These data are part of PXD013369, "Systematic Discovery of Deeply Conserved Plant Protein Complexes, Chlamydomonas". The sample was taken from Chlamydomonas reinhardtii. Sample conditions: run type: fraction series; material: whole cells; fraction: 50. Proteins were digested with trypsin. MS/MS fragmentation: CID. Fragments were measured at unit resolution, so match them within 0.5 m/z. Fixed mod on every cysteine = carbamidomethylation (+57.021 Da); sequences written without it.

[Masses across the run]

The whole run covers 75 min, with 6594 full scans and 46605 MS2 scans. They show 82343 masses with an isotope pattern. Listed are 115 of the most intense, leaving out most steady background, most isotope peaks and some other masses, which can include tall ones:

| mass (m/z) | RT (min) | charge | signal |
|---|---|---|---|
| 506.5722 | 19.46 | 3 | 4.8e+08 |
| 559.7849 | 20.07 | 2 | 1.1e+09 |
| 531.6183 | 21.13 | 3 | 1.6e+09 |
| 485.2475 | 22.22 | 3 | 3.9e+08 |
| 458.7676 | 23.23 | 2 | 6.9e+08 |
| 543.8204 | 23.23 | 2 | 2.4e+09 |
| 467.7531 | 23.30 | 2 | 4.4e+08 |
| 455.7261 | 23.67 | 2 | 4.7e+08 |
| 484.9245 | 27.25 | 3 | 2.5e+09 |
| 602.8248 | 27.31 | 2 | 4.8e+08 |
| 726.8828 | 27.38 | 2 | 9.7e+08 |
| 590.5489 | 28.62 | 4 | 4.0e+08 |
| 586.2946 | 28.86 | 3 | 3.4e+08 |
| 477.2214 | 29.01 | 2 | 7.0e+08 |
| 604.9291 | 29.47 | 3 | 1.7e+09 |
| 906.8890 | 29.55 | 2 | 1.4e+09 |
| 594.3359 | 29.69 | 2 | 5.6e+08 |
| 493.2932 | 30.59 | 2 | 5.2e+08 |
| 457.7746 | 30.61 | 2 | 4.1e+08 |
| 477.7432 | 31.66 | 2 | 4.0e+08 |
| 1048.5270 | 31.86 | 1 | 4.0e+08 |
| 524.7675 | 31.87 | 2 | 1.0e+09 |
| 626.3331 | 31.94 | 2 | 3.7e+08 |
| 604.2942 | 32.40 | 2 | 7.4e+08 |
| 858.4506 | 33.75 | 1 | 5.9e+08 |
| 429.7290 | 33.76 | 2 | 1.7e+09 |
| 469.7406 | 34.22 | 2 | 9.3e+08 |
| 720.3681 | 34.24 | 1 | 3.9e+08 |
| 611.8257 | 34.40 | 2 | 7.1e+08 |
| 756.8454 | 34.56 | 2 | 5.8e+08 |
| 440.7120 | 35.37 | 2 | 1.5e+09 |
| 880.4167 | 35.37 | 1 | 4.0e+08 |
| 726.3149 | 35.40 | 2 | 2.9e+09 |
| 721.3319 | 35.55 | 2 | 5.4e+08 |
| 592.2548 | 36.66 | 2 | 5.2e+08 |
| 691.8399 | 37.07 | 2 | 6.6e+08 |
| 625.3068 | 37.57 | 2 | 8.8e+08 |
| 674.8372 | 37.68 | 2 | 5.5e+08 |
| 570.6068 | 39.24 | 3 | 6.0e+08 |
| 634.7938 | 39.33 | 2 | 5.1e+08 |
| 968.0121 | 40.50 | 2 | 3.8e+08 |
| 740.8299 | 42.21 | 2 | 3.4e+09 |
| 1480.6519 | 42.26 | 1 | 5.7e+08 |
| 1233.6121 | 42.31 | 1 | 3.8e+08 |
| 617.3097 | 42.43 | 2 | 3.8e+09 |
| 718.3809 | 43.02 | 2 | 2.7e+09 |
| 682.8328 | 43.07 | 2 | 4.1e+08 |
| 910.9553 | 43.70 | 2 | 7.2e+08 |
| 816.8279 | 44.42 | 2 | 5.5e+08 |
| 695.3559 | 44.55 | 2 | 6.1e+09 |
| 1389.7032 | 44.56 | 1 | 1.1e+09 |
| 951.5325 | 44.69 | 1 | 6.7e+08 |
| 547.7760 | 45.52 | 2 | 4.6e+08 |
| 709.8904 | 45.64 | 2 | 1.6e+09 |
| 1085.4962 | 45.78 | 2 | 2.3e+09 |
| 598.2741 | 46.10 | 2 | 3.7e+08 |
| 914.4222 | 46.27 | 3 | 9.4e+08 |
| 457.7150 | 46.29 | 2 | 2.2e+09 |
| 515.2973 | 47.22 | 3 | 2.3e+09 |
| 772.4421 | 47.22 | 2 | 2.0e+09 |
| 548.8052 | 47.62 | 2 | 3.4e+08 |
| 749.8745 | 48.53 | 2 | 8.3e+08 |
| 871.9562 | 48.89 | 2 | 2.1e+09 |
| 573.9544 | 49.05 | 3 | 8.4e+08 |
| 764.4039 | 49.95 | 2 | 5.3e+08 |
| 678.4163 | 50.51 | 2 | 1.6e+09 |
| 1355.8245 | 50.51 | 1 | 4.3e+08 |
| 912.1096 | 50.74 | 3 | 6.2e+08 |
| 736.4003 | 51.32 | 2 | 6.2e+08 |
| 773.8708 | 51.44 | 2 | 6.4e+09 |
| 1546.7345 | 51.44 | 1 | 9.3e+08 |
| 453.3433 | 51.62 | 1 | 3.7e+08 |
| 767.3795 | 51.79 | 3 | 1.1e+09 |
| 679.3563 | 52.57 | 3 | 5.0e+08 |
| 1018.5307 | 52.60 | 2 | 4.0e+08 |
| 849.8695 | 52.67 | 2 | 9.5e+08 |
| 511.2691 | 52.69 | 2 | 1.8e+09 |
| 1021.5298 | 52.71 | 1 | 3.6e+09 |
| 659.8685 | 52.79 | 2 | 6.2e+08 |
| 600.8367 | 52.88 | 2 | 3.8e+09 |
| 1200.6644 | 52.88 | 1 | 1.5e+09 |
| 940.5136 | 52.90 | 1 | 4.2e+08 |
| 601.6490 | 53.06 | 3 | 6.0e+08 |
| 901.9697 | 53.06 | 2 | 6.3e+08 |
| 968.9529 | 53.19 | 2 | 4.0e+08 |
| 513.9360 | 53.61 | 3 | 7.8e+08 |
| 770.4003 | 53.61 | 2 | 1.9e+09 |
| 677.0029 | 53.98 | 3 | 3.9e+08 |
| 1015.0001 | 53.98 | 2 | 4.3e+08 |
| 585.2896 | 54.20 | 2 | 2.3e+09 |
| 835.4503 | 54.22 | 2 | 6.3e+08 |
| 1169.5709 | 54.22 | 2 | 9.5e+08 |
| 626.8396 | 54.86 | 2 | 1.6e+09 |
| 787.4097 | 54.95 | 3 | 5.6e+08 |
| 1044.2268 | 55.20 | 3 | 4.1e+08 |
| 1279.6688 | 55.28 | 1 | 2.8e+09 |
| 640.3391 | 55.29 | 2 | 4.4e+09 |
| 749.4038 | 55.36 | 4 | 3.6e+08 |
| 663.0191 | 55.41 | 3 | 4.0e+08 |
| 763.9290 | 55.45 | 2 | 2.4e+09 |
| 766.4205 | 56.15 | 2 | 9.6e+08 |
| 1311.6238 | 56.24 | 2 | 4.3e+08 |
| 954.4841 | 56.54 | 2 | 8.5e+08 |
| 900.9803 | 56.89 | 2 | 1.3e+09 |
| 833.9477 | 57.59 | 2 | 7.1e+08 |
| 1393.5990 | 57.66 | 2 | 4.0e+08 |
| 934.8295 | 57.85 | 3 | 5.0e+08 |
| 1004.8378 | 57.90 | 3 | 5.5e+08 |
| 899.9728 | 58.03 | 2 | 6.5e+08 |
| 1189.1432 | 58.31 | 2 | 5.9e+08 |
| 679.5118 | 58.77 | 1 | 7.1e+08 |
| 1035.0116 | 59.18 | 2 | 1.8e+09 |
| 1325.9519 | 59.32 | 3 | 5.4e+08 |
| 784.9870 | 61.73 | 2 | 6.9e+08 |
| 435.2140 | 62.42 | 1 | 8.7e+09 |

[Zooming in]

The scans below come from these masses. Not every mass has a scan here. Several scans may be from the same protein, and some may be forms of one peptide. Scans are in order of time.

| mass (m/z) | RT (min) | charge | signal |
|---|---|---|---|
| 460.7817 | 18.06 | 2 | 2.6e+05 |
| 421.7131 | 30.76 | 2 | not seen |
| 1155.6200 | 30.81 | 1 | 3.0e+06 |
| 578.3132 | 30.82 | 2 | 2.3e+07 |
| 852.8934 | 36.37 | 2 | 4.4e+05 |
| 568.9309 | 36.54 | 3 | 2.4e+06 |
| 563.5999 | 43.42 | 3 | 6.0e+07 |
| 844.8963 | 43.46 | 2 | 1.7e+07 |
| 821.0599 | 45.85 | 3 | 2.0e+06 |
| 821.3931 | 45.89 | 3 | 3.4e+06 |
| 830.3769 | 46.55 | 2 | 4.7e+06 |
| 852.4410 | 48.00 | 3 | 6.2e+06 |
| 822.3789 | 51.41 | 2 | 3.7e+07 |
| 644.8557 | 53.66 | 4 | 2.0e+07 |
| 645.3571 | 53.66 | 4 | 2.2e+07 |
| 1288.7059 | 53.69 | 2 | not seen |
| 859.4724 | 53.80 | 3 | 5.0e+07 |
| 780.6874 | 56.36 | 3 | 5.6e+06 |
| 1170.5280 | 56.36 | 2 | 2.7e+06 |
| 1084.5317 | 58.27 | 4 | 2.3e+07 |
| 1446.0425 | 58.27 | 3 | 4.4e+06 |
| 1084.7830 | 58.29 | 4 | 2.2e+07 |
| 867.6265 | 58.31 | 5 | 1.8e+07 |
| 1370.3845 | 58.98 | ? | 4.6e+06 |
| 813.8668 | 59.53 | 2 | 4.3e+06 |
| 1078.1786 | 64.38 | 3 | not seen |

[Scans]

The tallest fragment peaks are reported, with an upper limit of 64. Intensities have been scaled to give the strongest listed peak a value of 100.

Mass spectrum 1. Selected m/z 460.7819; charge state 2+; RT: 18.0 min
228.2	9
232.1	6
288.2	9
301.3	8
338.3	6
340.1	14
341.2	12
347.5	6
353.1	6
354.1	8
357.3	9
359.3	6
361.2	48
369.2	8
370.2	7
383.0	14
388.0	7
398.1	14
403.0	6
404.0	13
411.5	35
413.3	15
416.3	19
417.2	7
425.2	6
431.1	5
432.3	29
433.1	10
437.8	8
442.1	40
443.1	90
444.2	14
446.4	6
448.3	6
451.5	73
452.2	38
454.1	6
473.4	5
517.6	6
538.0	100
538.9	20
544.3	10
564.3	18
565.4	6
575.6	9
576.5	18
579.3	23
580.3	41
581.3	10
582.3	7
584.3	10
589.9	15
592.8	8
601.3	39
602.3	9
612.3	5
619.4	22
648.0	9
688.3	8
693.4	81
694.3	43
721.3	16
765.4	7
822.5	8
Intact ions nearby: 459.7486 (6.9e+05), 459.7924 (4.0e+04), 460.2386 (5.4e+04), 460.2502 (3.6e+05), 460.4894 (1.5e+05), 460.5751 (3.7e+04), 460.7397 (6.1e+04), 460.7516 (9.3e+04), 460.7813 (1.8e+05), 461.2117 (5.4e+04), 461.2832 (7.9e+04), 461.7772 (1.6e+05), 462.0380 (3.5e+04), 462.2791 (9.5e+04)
Peak labels:
228.2,b2
340.1,b3-NH3
357.3,b3
411.5,y6 2+
564.3,y4
693.4,y5
694.3,y5 isotope
Leading candidate: VKEILYR [95%]
Protein: spermidine synthase (CHLRE_12g558450v5, A8JGX0)

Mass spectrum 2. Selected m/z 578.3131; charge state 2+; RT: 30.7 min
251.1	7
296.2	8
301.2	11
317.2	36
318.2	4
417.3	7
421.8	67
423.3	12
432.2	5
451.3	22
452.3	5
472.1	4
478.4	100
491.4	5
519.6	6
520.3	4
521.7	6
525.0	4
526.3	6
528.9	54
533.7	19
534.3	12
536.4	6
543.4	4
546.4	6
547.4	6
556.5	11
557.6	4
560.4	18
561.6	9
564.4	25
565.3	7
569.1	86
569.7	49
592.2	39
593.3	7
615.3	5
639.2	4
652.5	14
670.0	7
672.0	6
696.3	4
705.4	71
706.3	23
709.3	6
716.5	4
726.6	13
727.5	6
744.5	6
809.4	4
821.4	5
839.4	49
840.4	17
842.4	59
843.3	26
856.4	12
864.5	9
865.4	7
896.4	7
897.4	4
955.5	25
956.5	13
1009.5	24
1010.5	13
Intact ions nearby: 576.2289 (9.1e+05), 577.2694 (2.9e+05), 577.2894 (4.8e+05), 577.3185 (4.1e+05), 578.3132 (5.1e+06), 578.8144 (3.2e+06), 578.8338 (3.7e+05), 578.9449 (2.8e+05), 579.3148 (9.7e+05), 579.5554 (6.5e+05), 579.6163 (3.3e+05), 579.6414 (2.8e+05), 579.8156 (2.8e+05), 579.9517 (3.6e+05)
Peak labels:
296.2,b3-H2O
317.2,y3
421.8,y7 2+
423.3,a4
432.2,y4
451.3,b4
452.3,b4 isotope
478.4,y8 2+
528.9,y9 2+
536.4,a5
546.4,b5-H2O
564.4,b5
565.3,b5 isotope
569.1,precursor-H2O 2+
592.2,y5
593.3,y5 isotope
705.4,y6
821.4,b7-H2O
839.4,b7
840.4,b7 isotope
842.4,y7
843.3,y7 isotope
896.4,b8
897.4,b8 isotope
955.5,y8
956.5,y8 isotope
1009.5,b9
1010.5,b9 isotope
Leading candidate: VTLHICDGIK [99%]
Protein: spermidine synthase (CHLRE_12g558450v5, A8JGX0)

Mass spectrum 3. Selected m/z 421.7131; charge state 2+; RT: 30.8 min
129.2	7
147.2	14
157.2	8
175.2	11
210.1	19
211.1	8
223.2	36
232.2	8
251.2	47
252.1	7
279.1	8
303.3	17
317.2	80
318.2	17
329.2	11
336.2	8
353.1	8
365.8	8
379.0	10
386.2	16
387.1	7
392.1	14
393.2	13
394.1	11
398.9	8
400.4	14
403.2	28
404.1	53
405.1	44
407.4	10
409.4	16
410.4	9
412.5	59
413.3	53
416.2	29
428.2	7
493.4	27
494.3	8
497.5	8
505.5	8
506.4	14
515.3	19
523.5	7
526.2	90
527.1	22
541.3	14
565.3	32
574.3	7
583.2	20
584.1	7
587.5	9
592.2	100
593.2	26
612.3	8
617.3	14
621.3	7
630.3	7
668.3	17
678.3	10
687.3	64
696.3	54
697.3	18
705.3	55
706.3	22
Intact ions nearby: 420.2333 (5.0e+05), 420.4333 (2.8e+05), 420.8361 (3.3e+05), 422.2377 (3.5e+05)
Compared with scan 2, the neutral mass is about 313.20 Da lighter. The peaks in common include that scan's y3, y5 and y6. Moved by the same mass: that scan's b5 to 251.2 (b2 here), b7 to 526.2 (b4 here), b8 to 583.2 (b5 here), b9 to 696.3 (b6 here).
Peak labels:
147.2,y1
223.2,a2
251.2,b2
317.2,y3
353.1,y6 2+
412.5,precursor-H2O 2+
526.2,b4
527.1,b4 isotope
574.3,y5-H2O
583.2,b5
584.1,b5 isotope
592.2,y5
593.2,y5 isotope
668.3,a6
678.3,b6-H2O
696.3,b6
697.3,b6 isotope
705.3,y6
706.3,y6 isotope
Leading candidate: HICDGIK [98%]
Protein: spermidine synthase (CHLRE_12g558450v5, A8JGX0)

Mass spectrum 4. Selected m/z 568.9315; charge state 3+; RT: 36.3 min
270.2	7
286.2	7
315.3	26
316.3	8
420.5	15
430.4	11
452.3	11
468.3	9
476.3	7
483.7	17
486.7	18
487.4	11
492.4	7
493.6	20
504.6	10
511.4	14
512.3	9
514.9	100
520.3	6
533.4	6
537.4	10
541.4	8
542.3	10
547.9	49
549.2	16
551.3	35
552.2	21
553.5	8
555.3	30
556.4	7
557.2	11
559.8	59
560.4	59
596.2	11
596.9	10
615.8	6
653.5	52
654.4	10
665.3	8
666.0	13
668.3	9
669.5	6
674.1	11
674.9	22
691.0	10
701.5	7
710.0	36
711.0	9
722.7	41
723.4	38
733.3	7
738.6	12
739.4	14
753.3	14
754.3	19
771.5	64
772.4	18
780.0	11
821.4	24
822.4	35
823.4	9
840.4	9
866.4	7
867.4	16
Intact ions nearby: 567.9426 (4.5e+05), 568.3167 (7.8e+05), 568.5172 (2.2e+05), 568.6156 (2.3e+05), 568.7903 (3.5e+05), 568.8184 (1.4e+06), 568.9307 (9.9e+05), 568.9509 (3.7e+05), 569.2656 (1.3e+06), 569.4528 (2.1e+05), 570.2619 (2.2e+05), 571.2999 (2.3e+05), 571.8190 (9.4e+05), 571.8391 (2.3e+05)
Peak labels:
430.4,y7 2+
486.7,y8 2+
492.4,b8 2+
514.9,y13 3+
551.3,y9 2+
615.8,y10 2+
665.3,y11 2+
722.7,y12 2+ or b12 2+
733.3,b6
771.5,y13 2+
780.0,b13 2+
Leading candidate: YPDVEEIHM(ox)AEIDK [99%]
Protein: spermidine synthase (CHLRE_12g558450v5, A8JGX0)

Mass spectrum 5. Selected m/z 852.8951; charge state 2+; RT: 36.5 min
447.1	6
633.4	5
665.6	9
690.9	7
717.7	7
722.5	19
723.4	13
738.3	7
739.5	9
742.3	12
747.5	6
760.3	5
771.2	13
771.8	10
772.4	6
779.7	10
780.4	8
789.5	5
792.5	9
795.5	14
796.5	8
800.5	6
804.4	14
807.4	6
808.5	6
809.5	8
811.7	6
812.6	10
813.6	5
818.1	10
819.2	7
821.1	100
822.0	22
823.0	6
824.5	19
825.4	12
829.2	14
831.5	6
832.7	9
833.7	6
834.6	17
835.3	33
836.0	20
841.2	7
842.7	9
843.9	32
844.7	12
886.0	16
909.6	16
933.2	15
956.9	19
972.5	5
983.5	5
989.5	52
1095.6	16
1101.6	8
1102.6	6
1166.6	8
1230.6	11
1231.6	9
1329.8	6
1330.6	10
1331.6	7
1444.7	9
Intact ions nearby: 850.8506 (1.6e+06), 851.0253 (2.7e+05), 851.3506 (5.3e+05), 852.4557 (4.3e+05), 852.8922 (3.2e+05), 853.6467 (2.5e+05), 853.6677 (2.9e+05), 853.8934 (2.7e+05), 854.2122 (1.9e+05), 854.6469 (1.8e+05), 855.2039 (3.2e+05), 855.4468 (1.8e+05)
Peak labels:
447.1,a4
665.6,y11 2+
722.5,y6
843.9,precursor-H2O 2+
972.5,y8
983.5,b8
1101.6,y9
1230.6,y10
1231.6,y10 isotope
1329.8,y11
1330.6,b11
1331.6,b11 isotope
1444.7,y12
Leading candidate: YPDVEEIHM(ox)AEIDK [99%]
Protein: spermidine synthase (CHLRE_12g558450v5, A8JGX0)

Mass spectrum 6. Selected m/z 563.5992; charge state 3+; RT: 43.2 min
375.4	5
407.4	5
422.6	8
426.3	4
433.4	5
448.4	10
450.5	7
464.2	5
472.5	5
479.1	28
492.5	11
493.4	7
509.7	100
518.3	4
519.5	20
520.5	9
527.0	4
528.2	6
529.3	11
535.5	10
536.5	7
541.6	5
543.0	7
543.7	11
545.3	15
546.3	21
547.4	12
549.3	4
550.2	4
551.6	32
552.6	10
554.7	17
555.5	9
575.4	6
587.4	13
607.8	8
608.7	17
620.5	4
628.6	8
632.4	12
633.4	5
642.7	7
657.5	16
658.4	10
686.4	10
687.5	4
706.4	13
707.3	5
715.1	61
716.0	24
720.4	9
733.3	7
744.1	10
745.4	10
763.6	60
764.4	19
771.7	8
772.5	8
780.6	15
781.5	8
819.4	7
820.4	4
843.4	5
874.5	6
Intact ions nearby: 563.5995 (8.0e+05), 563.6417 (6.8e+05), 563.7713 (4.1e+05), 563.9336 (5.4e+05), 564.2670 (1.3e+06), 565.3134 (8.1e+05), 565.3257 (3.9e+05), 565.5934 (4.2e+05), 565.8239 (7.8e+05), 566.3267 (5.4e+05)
Relative to scan 4, the neutral mass is about 16.00 Da lighter. Shared peaks include that scan's b6 and b8 2+. Shifted by that mass, divided by the ion's charge: that scan's y8 2+ to 479.1, y9 2+ to 543.7, y10 2+ to 607.8, y11 2+ to 657.5, y13 2+ to 763.6.
Peak labels:
479.1,y8 2+
492.5,b8 2+
509.7,y13 3+
543.7,y9 2+
575.4,y5
607.8,y10 2+
657.5,y11 2+
706.4,y6
707.3,y6 isotope
715.1,y12 2+
733.3,b6
763.6,y13 2+
843.4,y7
Leading candidate: YPDVEEIHMAEIDK [99%]
Protein: spermidine synthase (CHLRE_12g558450v5, A8JGX0)

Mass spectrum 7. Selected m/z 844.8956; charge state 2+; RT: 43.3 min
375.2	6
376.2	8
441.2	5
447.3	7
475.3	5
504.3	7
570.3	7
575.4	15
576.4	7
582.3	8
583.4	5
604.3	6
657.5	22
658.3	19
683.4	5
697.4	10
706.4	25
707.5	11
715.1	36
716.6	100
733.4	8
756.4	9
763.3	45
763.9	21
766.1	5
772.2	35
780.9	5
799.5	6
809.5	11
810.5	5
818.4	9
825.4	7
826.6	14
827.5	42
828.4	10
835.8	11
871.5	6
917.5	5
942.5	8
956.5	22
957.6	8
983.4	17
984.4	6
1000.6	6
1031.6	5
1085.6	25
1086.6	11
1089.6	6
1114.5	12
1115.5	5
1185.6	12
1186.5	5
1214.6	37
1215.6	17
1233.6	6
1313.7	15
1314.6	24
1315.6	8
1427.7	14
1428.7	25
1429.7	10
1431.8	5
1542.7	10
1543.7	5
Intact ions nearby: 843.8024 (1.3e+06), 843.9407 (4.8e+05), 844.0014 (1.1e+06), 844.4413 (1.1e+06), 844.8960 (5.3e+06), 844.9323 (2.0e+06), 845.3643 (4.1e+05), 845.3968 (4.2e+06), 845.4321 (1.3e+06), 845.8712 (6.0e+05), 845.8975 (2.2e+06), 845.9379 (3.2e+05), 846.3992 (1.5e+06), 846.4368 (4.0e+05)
The same neutral mass as scan 6, at another charge and at about the same time. Shared peaks include that scan's b6, y5, y6, y11 2+, y12 2+ and y13 2+.
Peak labels:
375.2,y3
376.2,b3
447.3,a4
475.3,b4
504.3,y4
575.4,y5
604.3,b5
657.5,y11 2+
706.4,y6
707.5,y6 isotope
715.1,y12 2+
733.4,b6
763.3,y13 2+
772.2,b13 2+
818.4,a7
825.4,y7-H2O
835.8,precursor-H2O 2+
956.5,y8
957.6,y8 isotope
983.4,b8
984.4,b8 isotope
1085.6,y9
1086.6,y9 isotope
1114.5,b9
1115.5,b9 isotope
1185.6,b10
1186.5,b10 isotope
1214.6,y10
1215.6,y10 isotope
1313.7,y11
1314.6,b11
1315.6,b11 isotope
1427.7,b12
1428.7,y12
1429.7,y12 isotope
1542.7,b13
1543.7,b13 isotope
Leading candidate: YPDVEEIHMAEIDK [99%]
Protein: spermidine synthase (CHLRE_12g558450v5, A8JGX0)

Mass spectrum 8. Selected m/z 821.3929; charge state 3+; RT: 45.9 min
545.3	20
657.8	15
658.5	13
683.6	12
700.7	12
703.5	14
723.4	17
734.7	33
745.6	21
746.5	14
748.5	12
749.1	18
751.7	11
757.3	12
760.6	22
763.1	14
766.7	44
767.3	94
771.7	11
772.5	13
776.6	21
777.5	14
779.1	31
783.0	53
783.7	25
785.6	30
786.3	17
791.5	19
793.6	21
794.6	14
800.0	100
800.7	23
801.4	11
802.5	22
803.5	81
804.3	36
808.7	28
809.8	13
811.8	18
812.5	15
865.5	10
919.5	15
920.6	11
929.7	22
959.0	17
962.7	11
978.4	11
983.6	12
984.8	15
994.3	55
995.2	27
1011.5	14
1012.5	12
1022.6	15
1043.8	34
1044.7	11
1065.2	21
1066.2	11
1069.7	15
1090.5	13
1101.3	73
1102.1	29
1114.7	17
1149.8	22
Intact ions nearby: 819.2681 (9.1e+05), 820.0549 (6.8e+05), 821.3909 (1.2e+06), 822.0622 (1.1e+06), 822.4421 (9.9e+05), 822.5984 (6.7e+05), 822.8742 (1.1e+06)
Peak labels:
545.3,y5
657.8,b11 2+
734.7,y19 3+
791.5,y7
808.7,y14 2+
919.5,y8
929.7,y16 2+
959.0,b16 2+
983.6,b8
994.3,y17 2+
1043.8,y18 2+
1065.2,b18 2+
1101.3,y19 2+
1114.7,b19 2+ or b9
Leading candidate: YPDVEEIHMAEIDKM(ox)VPDVSK as its M+1 isotope [95%]
Protein: spermidine synthase (CHLRE_12g558450v5, A8JGX0)

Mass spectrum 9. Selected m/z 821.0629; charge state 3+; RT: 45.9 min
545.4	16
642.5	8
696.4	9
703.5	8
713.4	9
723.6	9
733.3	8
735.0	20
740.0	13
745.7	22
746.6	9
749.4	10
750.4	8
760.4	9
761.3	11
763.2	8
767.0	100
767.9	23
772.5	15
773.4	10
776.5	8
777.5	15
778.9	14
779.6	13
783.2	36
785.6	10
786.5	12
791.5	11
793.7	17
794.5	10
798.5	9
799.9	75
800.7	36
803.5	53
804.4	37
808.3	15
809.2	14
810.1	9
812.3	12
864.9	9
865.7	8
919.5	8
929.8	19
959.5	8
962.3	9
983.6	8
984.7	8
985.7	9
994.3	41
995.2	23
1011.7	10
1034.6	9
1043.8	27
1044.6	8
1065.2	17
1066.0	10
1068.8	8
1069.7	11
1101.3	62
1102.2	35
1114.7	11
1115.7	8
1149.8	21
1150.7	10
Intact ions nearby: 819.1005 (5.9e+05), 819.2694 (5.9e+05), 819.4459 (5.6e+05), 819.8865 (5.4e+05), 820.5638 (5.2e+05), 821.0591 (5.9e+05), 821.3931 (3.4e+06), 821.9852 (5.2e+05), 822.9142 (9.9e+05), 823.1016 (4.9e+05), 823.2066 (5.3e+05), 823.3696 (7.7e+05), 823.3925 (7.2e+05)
Compared with scan 4, this peptide measures about 756.39 Da heavier. Shared peaks include that scan's b6. Moved by the same mass, divided by the ion's charge: scan 4's y7 2+ to 808.3 (y14 2+ here), y8 2+ to 864.9 (y15 2+ here), y9 2+ to 929.8 (y16 2+ here), y10 2+ to 994.3 (y17 2+ here), y11 2+ to 1043.8 (y18 2+ here).
Peak labels:
545.4,y5
733.3,b6
740.0,y13 2+
767.0,y20 3+
791.5,y7
808.3,y14 2+
864.9,y15 2+
919.5,y8
929.8,y16 2+
994.3,y17 2+
1034.6,y9
1043.8,y18 2+
1065.2,b18 2+
1101.3,y19 2+
1149.8,y20 2+
Leading candidate: YPDVEEIHMAEIDKM(ox)VPDVSK [95%]
Protein: spermidine synthase (CHLRE_12g558450v5, A8JGX0)

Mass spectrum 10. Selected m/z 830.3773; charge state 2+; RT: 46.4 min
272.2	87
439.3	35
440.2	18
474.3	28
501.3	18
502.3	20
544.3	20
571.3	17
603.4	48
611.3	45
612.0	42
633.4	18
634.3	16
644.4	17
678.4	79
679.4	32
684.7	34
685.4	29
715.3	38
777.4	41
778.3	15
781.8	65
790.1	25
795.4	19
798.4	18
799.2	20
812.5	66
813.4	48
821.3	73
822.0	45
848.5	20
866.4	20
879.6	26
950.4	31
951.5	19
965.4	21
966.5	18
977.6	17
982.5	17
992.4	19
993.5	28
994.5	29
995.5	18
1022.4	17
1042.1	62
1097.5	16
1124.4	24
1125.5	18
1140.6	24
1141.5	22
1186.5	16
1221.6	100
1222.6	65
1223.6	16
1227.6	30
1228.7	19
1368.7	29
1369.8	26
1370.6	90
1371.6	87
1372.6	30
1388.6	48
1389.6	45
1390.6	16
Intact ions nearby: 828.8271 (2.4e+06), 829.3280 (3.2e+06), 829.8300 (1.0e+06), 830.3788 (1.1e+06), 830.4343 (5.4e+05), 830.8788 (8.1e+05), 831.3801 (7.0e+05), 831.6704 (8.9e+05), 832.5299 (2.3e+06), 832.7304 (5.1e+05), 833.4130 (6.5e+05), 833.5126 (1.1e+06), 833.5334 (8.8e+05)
Peak labels:
272.2,y2
439.3,b3
474.3,y4
611.3,y11 2+
678.4,y6
679.4,y6 isotope
684.7,y12 2+
777.4,y7
778.3,y7 isotope
795.4,b6-NH3
812.5,b6
821.3,precursor-H2O 2+
848.5,y8
866.4,b7-NH3
965.4,b8-NH3
982.5,b8
995.5,y9
1022.4,b9-NH3
1124.4,y10
1125.5,y10 isotope
1186.5,b10
1221.6,y11
1222.6,y11 isotope
1368.7,y12
1369.8,y12 isotope
1370.6,b12-H2O
1371.6,b12-H2O isotope
1388.6,b12
1389.6,b12 isotope
Leading candidate: QYFPEM(ox)AVGFSDPR [99%]
Protein: spermidine synthase (CHLRE_12g558450v5, A8JGX0)

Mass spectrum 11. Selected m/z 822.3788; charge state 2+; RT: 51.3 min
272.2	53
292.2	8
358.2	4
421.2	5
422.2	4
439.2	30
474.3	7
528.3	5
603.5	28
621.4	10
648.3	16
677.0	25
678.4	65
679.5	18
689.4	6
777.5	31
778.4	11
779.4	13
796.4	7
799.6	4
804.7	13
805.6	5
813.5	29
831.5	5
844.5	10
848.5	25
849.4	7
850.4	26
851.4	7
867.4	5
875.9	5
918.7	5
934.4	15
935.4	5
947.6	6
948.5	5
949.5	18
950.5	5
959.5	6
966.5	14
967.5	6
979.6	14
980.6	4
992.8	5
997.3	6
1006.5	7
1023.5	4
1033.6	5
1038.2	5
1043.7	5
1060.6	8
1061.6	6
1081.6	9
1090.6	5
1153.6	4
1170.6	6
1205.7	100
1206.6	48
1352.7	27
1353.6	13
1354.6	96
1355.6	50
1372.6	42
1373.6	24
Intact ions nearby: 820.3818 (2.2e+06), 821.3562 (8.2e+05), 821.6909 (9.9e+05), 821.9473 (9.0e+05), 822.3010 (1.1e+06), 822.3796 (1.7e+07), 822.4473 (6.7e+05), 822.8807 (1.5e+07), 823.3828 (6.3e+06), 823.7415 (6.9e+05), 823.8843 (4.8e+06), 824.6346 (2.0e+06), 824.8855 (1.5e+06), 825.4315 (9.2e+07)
Compared with scan 10, the neutral mass is about 16.00 Da lighter. Recurring here: scan 10's b3, y2, y4, y6, y7 and y8. Shifted by that mass: that scan's b6 to 796.4, b8 to 966.5, b10 to 1170.6, b12 to 1372.6, y9 to 979.6.
Peak labels:
272.2,y2
292.2,b2
421.2,b3-H2O
439.2,b3
474.3,y4
603.5,y11 2+
621.4,y5
648.3,b5-NH3
677.0,y12 2+
678.4,y6
679.5,y6 isotope
777.5,y7
779.4,b6-NH3
796.4,b6
813.5,precursor-H2O 2+
831.5,y8-NH3
848.5,y8
850.4,b7-NH3
851.4,b7-NH3 isotope
867.4,b7
949.5,b8-NH3
950.5,b8-NH3 isotope
966.5,b8
967.5,b8 isotope
979.6,y9
980.6,y9 isotope
1006.5,b9-NH3
1023.5,b9
1090.6,y10-H2O
1153.6,b10-NH3
1170.6,b10
1205.7,y11
1206.6,y11 isotope
1352.7,y12
1353.6,y12 isotope
1354.6,b12-H2O
1355.6,b12-H2O isotope
1372.6,b12
1373.6,b12 isotope
Leading candidate: QYFPEMAVGFSDPR [99%]
Protein: spermidine synthase (CHLRE_12g558450v5, A8JGX0)

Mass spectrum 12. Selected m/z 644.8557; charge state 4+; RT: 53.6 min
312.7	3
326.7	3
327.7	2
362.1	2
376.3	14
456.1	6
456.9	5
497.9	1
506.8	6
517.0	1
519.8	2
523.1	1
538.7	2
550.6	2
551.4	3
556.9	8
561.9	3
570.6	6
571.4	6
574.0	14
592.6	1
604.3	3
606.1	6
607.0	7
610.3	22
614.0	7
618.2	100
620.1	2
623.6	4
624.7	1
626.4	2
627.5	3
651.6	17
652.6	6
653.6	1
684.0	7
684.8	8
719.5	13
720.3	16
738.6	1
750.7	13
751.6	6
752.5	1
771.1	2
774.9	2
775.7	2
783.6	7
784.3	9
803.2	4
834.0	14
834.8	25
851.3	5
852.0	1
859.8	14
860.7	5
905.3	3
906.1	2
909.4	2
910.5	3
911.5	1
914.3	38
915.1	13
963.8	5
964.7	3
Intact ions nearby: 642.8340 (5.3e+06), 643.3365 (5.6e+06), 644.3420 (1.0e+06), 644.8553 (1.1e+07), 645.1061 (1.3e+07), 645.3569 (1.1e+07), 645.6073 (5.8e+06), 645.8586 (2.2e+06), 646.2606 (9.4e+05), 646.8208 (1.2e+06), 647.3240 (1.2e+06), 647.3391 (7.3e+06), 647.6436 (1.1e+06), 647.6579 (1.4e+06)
Peak labels:
651.6,b7
652.6,b7 isotope
684.0,y11 2+
719.5,y12 2+
750.7,b8 or y20 3+
783.6,y13 2+
834.0,y14 2+
910.5,b9
911.5,b9 isotope
914.3,y15 2+
Leading candidate: AVRPGGIVCTQAESLWLHLDIIK [99%]
Protein: spermidine synthase (CHLRE_12g558450v5, A8JGX0)

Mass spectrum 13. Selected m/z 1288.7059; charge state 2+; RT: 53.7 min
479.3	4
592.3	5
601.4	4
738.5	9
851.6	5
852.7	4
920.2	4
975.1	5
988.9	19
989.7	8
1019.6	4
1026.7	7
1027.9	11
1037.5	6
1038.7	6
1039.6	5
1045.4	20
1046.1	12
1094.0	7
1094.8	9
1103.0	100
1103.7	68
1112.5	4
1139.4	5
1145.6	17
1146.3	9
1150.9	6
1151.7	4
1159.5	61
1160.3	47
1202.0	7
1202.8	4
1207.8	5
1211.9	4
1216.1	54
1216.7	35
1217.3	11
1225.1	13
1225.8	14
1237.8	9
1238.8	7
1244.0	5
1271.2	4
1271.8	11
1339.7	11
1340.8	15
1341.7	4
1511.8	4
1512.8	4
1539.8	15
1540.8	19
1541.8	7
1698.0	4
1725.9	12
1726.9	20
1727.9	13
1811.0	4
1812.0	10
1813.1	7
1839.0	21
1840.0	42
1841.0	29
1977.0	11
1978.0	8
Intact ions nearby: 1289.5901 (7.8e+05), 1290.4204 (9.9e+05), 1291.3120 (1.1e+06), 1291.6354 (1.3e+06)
Peak labels:
601.4,y5
738.5,y6
851.6,y7
988.9,b18 2+
1019.6,y8-H2O
1037.5,y8
1045.4,b19 2+
1103.0,b20 2+
1139.4,b11
1150.9,y9
1159.5,b21 2+
1216.1,b22 2+
1237.8,y10
1238.8,y10 isotope
1339.7,b13
1511.8,a15
1539.8,b15
1698.0,a16
1725.9,b16
1811.0,a17
1839.0,b17
Leading candidate: AVRPGGIVCTQAESLWLHLDIIK [99%]
Protein: spermidine synthase (CHLRE_12g558450v5, A8JGX0)

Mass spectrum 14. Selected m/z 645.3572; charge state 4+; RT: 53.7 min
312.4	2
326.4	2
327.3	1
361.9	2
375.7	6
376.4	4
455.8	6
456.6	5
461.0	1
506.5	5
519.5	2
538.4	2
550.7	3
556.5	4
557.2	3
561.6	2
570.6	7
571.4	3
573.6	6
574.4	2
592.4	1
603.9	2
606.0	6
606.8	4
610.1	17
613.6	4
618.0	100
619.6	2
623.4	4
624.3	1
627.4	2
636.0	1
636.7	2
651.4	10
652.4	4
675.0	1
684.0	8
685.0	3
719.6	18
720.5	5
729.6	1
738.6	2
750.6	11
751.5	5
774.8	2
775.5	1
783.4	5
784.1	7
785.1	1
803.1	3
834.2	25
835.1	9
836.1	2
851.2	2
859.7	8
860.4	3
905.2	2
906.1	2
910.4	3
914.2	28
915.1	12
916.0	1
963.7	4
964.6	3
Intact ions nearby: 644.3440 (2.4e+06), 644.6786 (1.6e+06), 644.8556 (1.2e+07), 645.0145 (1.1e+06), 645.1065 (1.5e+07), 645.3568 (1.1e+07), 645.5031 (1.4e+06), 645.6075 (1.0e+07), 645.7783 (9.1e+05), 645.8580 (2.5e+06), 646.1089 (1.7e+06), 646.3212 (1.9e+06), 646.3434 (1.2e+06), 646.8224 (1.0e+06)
Peak labels:
538.4,b6
606.0,b12 2+
610.1,y15 3+
651.4,b7
652.4,b7 isotope
684.0,y11 2+
719.6,y12 2+
750.6,b8
751.5,b8 isotope
783.4,y13 2+
834.2,y14 2+
910.4,b9
914.2,y15 2+
963.7,y16 2+
Leading candidate: AVRPGGIVCTQAESLWLHLDIIK as its M+2 isotope [99%]
Protein: spermidine synthase (CHLRE_12g558450v5, A8JGX0)

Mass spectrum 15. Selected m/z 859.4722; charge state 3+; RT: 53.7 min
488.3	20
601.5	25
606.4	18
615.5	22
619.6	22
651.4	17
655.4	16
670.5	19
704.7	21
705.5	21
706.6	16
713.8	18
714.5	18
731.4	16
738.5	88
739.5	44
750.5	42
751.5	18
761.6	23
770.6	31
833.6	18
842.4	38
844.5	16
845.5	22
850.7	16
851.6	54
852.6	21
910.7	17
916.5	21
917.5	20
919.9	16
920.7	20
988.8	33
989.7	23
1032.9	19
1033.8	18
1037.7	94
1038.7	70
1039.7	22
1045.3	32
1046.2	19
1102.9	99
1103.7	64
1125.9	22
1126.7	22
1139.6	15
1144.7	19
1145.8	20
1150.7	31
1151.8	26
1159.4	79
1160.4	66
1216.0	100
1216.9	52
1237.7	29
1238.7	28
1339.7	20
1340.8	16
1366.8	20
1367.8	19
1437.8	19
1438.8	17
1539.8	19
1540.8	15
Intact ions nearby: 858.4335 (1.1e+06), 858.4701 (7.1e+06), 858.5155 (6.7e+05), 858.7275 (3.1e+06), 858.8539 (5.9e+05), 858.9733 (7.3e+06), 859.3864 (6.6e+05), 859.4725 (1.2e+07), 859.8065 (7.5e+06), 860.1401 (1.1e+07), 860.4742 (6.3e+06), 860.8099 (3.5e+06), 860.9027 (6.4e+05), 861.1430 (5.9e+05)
Same neutral mass as scan 13, at another charge and at about the same time. Recurring here: that scan's b21 2+, b22 2+, y5, y6, y7, y8, y9 and y10.
Peak labels:
488.3,y4
601.5,y5
619.6,y10 2+
651.4,b7
670.5,b13 2+
713.8,b14 2+
738.5,y6
739.5,y6 isotope
750.5,b8
751.5,b8 isotope
761.6,b15-H2O 2+
770.6,b15 2+
833.6,y7-H2O
851.6,y7
852.6,y7 isotope
910.7,b9
919.9,b17 2+
988.8,b18 2+
1037.7,y8
1038.7,y8 isotope
1045.3,b19 2+
1102.9,b20 2+
1125.9,y20 2+
1139.6,b11
1150.7,y9
1151.8,y9 isotope
1159.4,b21 2+
1216.0,b22 2+
1237.7,y10
1339.7,b13
1340.8,b13 isotope
1366.8,y11
1367.8,y11 isotope
1437.8,y12
1438.8,y12 isotope
1539.8,b15
1540.8,b15 isotope
Leading candidate: AVRPGGIVCTQAESLWLHLDIIK [99%]
Protein: spermidine synthase (CHLRE_12g558450v5, A8JGX0)

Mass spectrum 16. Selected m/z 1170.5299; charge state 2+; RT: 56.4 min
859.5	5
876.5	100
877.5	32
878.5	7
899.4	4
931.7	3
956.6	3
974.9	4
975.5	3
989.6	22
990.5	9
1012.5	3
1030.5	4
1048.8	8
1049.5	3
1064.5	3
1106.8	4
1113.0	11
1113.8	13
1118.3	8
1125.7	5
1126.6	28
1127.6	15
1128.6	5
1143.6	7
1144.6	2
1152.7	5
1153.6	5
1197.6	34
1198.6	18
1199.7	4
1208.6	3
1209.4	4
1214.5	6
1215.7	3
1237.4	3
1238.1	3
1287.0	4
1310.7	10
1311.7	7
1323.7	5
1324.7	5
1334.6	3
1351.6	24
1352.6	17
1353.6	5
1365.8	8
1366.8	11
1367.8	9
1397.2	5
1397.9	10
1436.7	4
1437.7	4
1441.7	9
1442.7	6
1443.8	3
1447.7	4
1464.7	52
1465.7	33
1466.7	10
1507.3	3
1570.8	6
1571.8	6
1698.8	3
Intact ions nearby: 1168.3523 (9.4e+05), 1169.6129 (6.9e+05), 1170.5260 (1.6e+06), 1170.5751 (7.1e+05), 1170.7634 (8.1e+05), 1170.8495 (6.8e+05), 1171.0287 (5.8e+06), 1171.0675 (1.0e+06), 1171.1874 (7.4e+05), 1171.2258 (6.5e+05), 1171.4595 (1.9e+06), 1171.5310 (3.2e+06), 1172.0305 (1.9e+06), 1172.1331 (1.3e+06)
Peak labels:
859.5,y7-NH3
876.5,y7
877.5,y7 isotope
899.4,b7
989.6,y8
990.5,y8 isotope
1012.5,b8-H2O
1030.5,b8
1113.0,y18 2+
1126.6,y9
1127.6,y9 isotope
1143.6,b9
1144.6,b9 isotope
1197.6,y10
1198.6,y10 isotope
1214.5,b10
1215.7,b10 isotope
1310.7,y11
1311.7,y11 isotope
1334.6,b11-NH3
1351.6,b11
1352.6,b11 isotope
1436.7,a12
1441.7,y12
1442.7,y12 isotope
1447.7,b12-NH3
1464.7,b12
1465.7,b12 isotope
1570.8,y13
1571.8,y13 isotope
1698.8,y14
Leading candidate: DEFSYQEMIAHIPMCALER [99%]
Protein: spermidine synthase (CHLRE_12g558450v5, A8JGX0)

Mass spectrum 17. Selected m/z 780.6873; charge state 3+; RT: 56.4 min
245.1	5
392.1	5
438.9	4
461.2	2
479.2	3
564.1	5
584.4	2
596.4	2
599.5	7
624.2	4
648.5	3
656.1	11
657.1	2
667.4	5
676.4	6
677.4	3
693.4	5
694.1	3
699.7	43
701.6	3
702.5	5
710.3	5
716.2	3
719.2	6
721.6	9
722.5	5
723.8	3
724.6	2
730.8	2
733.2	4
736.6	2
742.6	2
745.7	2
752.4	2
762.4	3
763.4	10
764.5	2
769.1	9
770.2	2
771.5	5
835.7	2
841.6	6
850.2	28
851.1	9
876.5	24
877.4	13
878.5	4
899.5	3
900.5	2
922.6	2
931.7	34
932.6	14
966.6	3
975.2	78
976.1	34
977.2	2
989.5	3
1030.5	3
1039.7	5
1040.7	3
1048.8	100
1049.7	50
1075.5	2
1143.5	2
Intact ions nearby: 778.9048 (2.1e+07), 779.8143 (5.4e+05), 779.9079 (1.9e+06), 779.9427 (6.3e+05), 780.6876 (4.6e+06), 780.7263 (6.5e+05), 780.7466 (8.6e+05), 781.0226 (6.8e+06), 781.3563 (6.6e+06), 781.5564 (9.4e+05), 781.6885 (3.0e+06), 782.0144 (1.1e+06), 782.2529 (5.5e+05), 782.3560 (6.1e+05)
The same neutral mass as scan 16, in a different charge state and at about the same time. Recurring here: that scan's b7, b8, b9, y7 and y8.
Peak labels:
245.1,b2
392.1,b3
461.2,b4-H2O
479.2,b4
624.2,b5-H2O
648.5,y5
656.1,y11 2+
676.4,b11 2+
699.7,y17 3+
721.6,y12 2+
762.4,y6-NH3
850.2,y14 2+
876.5,y7
877.4,y7 isotope
899.5,b7
900.5,b7 isotope
931.7,y15 2+
975.2,y16 2+
989.5,y8
1030.5,b8
1048.8,y17 2+
1143.5,b9
Leading candidate: DEFSYQEMIAHIPMCALER [99%]
Protein: spermidine synthase (CHLRE_12g558450v5, A8JGX0)

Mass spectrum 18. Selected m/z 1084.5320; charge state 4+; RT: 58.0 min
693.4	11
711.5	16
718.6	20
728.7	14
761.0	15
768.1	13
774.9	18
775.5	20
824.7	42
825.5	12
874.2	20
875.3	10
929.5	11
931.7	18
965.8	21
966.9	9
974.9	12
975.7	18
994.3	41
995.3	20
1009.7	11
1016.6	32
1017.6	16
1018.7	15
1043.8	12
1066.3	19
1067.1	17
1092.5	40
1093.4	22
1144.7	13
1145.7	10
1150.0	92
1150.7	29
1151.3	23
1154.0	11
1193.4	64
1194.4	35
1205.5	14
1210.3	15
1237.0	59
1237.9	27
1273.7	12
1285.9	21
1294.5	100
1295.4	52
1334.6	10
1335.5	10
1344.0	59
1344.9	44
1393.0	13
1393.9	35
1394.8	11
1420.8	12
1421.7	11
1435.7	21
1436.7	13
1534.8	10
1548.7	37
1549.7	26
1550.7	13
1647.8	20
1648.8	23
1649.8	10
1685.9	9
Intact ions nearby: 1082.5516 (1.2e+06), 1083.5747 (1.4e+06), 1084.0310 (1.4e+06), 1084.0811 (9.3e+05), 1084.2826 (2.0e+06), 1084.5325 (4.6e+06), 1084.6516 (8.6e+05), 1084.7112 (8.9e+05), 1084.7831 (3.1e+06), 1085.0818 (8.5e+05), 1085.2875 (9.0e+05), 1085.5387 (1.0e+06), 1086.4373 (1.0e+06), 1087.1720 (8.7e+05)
Peak labels:
718.6,b12 2+
728.7,y19 3+
774.9,b13 2+
824.7,b14 2+ or y22 3+
874.2,b15 2+
929.5,y25 3+ or a8
931.7,b16 2+
974.9,b17 2+
994.3,y17 2+
1016.6,y8
1017.6,y8 isotope
1043.8,y18 2+
1092.5,y19 2+
1144.7,y9
1145.7,y9 isotope
1150.0,y20 2+
1193.4,y21 2+
1237.0,y22 2+
1273.7,y10
1294.5,y23 2+
1344.0,y24 2+
1420.8,y11
1421.7,y11 isotope
1435.7,b12
1436.7,b12 isotope
1548.7,b13
1549.7,b13 isotope
1647.8,b14
1648.8,b14 isotope
Leading candidate: YVEDSPEHSYDLIVVDSSDPVGPAEVLFEKPFFEALHR as its M+2 isotope [90%]
Protein: spermidine synthase (CHLRE_12g558450v5, A8JGX0)

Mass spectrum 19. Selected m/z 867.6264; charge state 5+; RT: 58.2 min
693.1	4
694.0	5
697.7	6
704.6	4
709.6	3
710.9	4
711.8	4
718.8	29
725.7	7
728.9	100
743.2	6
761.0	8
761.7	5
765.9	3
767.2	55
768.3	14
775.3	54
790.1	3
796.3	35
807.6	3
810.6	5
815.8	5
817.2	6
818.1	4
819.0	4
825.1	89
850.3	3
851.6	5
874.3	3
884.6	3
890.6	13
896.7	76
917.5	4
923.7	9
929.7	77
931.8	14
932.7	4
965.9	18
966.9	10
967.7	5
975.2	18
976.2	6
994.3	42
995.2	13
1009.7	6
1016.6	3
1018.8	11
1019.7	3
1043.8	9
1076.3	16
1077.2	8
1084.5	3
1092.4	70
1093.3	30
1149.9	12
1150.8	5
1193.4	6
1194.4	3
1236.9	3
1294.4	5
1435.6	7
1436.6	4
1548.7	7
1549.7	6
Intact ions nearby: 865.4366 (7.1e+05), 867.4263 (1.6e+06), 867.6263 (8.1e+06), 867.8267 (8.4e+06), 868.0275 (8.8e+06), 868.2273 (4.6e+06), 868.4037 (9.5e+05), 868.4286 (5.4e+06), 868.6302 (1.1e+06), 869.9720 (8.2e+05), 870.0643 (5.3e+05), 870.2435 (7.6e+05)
Peak labels:
767.2,y20 3+ or y12 2+
775.3,b13 2+
931.8,b16 2+
965.9,y16 2+ or b17-H2O 2+
975.2,b17 2+
994.3,y17 2+
1016.6,y8
1018.8,b18 2+
1043.8,y18 2+
1076.3,b19 2+
1092.4,y19 2+
1149.9,y20 2+
1435.6,b12
1436.6,b12 isotope
1548.7,b13
1549.7,b13 isotope
Leading candidate: YVEDSPEHSYDLIVVDSSDPVGPAEVLFEKPFFEALHR as its M+1 isotope [90%]
Protein: spermidine synthase (CHLRE_12g558450v5, A8JGX0)

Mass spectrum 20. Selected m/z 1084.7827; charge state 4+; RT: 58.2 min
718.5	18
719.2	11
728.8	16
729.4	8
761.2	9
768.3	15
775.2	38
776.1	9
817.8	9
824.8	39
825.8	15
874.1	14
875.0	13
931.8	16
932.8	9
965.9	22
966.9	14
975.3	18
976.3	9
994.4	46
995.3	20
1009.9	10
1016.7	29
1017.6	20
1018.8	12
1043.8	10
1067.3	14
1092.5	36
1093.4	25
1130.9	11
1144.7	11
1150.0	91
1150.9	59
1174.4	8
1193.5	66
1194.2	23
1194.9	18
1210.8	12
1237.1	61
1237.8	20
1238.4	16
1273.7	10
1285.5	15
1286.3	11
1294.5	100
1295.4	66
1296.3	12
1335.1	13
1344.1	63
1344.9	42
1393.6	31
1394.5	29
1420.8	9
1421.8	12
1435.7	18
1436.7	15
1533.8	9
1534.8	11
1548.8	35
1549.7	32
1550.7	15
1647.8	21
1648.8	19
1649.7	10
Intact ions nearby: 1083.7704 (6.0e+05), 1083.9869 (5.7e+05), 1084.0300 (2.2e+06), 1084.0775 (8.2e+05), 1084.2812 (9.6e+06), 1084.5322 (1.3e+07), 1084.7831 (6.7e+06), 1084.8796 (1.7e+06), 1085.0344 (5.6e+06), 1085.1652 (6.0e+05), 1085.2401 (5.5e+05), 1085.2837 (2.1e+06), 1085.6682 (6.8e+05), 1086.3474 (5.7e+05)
Peak labels:
718.5,b12 2+
728.8,y19 3+
775.2,b13 2+
824.8,b14 2+ or y22 3+
874.1,b15 2+
931.8,b16 2+
975.3,b17 2+
994.4,y17 2+
1016.7,y8
1017.6,y8 isotope
1043.8,y18 2+
1067.3,b19-H2O 2+
1092.5,y19 2+
1144.7,y9
1150.0,y20 2+
1174.4,b21 2+
1193.5,y21 2+
1237.1,y22 2+ or b33 3+
1273.7,y10
1294.5,y23 2+
1344.1,y24 2+
1393.6,y25 2+
1420.8,y11
1435.7,b12
1436.7,b12 isotope
1533.8,y12
1534.8,y12 isotope
1548.8,b13
1549.7,b13 isotope
1647.8,b14
1648.8,b14 isotope
Leading candidate: YVEDSPEHSYDLIVVDSSDPVGPAEVLFEKPFFEALHR as its M+3 isotope [90%]
Protein: spermidine synthase (CHLRE_12g558450v5, A8JGX0)

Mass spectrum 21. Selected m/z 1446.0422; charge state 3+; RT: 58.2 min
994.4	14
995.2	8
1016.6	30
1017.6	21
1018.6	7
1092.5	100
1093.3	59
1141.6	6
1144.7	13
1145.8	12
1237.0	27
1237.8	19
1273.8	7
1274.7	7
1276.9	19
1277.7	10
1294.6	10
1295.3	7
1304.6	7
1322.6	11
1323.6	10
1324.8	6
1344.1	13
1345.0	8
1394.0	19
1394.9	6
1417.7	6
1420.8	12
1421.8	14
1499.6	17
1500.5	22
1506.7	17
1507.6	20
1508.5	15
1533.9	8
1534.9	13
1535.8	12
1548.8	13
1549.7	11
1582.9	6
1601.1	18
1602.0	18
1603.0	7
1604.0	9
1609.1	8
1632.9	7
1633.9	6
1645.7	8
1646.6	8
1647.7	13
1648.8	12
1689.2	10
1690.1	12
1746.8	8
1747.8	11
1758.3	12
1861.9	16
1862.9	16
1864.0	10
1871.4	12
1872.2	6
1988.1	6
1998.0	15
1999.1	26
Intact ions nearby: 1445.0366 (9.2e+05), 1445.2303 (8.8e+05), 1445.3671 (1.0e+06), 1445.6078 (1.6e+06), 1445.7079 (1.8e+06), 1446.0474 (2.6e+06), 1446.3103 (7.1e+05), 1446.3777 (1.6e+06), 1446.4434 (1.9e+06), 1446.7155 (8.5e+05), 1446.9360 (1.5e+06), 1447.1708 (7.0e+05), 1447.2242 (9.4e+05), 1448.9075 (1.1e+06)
Peak labels:
994.4,y17 2+
1016.6,y8
1017.6,y8 isotope
1092.5,y19 2+
1144.7,y9
1237.0,y22 2+
1273.8,y10
1294.6,y23 2+ or a11
1304.6,b11-H2O
1322.6,b11
1323.6,b11 isotope
1344.1,y24 2+
1417.7,b12-H2O
1420.8,y11
1506.7,y27 2+
1533.9,y12
1548.8,b13
1549.7,b13 isotope
1632.9,y13
1633.9,y13 isotope
1645.7,y29 2+
1647.7,b14
1648.8,b14 isotope
1689.2,y30 2+
1746.8,b15
1861.9,b16
1862.9,b16 isotope
Leading candidate: YVEDSPEHSYDLIVVDSSDPVGPAEVLFEKPFFEALHR as its M+3 isotope [90%]
Protein: spermidine synthase (CHLRE_12g558450v5, A8JGX0)

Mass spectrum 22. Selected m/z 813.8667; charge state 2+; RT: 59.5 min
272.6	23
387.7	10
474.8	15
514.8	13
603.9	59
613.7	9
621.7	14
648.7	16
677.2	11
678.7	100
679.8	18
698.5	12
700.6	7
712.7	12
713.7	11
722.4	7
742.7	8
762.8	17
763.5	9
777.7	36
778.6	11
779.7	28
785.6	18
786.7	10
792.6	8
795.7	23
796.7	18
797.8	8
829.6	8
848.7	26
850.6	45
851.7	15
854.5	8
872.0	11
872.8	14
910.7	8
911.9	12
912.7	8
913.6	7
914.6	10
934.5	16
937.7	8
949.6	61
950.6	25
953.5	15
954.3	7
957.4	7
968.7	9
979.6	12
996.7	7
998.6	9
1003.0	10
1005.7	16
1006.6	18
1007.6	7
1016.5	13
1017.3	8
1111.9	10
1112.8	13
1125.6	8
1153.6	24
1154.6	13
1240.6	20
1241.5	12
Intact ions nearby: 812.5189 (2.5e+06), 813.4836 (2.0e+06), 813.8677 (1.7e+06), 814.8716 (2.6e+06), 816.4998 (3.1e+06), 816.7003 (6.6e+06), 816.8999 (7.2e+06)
Against scan 11, the neutral mass is about 17.02 Da lighter. Shared peaks include scan 11's y2, y5, y6, y7, y8, y9 and y12 2+. Shifted by that mass: scan 11's b6 to 779.7, b7 to 850.6, b8 to 949.6, b9 to 1006.6.
Peak labels:
272.6,y2
387.7,y3
621.7,y5
648.7,b5
677.2,y12 2+
678.7,y6
679.8,y6 isotope
777.7,y7
778.6,y7 isotope
779.7,b6
848.7,y8
850.6,b7
851.7,b7 isotope
949.6,b8
950.6,b8 isotope
979.6,y9
1006.6,b9
1007.6,b9 isotope
1125.6,a10
Leading candidate: (pyro)-QYFPEMAVGFSDPR [99%]
Protein: spermidine synthase (CHLRE_12g558450v5, A8JGX0)

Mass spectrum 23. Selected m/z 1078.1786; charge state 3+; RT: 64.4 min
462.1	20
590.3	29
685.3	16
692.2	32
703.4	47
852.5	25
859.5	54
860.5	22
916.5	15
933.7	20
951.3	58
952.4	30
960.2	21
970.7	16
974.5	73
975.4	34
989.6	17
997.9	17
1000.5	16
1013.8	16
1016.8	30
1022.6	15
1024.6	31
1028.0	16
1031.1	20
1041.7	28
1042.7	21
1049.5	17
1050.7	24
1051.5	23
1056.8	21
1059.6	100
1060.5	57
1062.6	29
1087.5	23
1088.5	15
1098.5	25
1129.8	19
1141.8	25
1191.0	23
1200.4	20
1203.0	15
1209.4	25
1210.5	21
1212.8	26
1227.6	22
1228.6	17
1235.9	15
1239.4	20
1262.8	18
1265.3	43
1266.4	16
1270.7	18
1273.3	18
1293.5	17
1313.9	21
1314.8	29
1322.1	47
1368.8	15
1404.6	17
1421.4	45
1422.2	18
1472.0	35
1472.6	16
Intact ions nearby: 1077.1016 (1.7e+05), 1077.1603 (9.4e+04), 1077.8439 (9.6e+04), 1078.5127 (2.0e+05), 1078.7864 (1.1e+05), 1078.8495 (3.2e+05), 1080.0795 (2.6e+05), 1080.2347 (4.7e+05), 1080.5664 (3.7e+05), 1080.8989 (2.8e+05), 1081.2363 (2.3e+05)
Peak labels:
462.1,y4
590.3,y5
685.3,y6-H2O
692.2,b6
703.4,y6
852.5,b7
859.5,y8
860.5,y8 isotope
951.3,b8
952.4,b8 isotope
974.5,y9
975.4,y9 isotope
1016.8,b18 2+
1087.5,y10
1088.5,y10 isotope
1098.5,b9
1129.8,b20 2+
1191.0,y22 2+
1227.6,b10
1228.6,b10 isotope
1265.3,b23 2+
1270.7,y23 2+
1313.9,y12
1322.1,b24 2+
1421.4,b26 2+
1472.0,b27 2+
Leading candidate: SDFQDVCVFESESMGTVLLLDGVIQATDR as its M+1 isotope [99%]
Protein: spermidine synthase (CHLRE_12g558450v5, A8JGX0)

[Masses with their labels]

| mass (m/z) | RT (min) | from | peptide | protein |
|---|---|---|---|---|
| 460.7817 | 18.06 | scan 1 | VKEILYR | spermidine synthase (A8JGX0) |
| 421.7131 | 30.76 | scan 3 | HICDGIK | spermidine synthase (A8JGX0) |
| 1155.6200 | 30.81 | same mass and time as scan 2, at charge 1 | VTLHICDGIK | spermidine synthase (A8JGX0) |
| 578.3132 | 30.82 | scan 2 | VTLHICDGIK | spermidine synthase (A8JGX0) |
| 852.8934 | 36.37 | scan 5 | YPDVEEIHM(ox)AEIDK | spermidine synthase (A8JGX0) |
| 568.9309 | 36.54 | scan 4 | YPDVEEIHM(ox)AEIDK | spermidine synthase (A8JGX0) |
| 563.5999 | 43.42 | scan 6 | YPDVEEIHMAEIDK | spermidine synthase (A8JGX0) |
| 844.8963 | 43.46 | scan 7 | YPDVEEIHMAEIDK | spermidine synthase (A8JGX0) |
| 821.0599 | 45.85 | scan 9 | YPDVEEIHMAEIDKM(ox)VPDVSK | spermidine synthase (A8JGX0) |
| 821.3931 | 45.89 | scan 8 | YPDVEEIHMAEIDKM(ox)VPDVSK as its M+1 isotope | spermidine synthase (A8JGX0) |
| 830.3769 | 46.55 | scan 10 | QYFPEM(ox)AVGFSDPR | spermidine synthase (A8JGX0) |
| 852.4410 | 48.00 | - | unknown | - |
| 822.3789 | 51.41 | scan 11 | QYFPEMAVGFSDPR | spermidine synthase (A8JGX0) |
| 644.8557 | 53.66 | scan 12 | AVRPGGIVCTQAESLWLHLDIIK | spermidine synthase (A8JGX0) |
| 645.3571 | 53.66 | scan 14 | AVRPGGIVCTQAESLWLHLDIIK as its M+2 isotope | spermidine synthase (A8JGX0) |
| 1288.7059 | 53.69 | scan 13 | AVRPGGIVCTQAESLWLHLDIIK | spermidine synthase (A8JGX0) |
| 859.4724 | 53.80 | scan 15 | AVRPGGIVCTQAESLWLHLDIIK | spermidine synthase (A8JGX0) |
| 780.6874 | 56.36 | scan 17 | DEFSYQEMIAHIPMCALER | spermidine synthase (A8JGX0) |
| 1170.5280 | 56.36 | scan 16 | DEFSYQEMIAHIPMCALER | spermidine synthase (A8JGX0) |
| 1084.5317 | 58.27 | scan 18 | YVEDSPEHSYDLIVVDSSDPVGPAEVLFEKPFFEALHR as its M+2 isotope | spermidine synthase (A8JGX0) |
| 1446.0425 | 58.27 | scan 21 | YVEDSPEHSYDLIVVDSSDPVGPAEVLFEKPFFEALHR as its M+3 isotope | spermidine synthase (A8JGX0) |
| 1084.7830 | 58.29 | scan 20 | YVEDSPEHSYDLIVVDSSDPVGPAEVLFEKPFFEALHR as its M+3 isotope | spermidine synthase (A8JGX0) |
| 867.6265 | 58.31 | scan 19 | YVEDSPEHSYDLIVVDSSDPVGPAEVLFEKPFFEALHR as its M+1 isotope | spermidine synthase (A8JGX0) |
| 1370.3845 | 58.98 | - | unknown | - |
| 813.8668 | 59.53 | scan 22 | (pyro)-QYFPEMAVGFSDPR | spermidine synthase (A8JGX0) |
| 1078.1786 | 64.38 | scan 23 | SDFQDVCVFESESMGTVLLLDGVIQATDR as its M+1 isotope | spermidine synthase (A8JGX0) |

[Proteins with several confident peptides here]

- Scans 1, 2, 3, 4, 5, 6, 7, 8, 9, 10, 11, 12, 13, 14, 15, 16, 17, 18, 19, 20, 21, 22 and 23: 10 peptides of spermidine synthase (CHLRE_12g558450v5, A8JGX0). These scans cover residues 35-41, 44-91 and 113-218 of its 318 residues.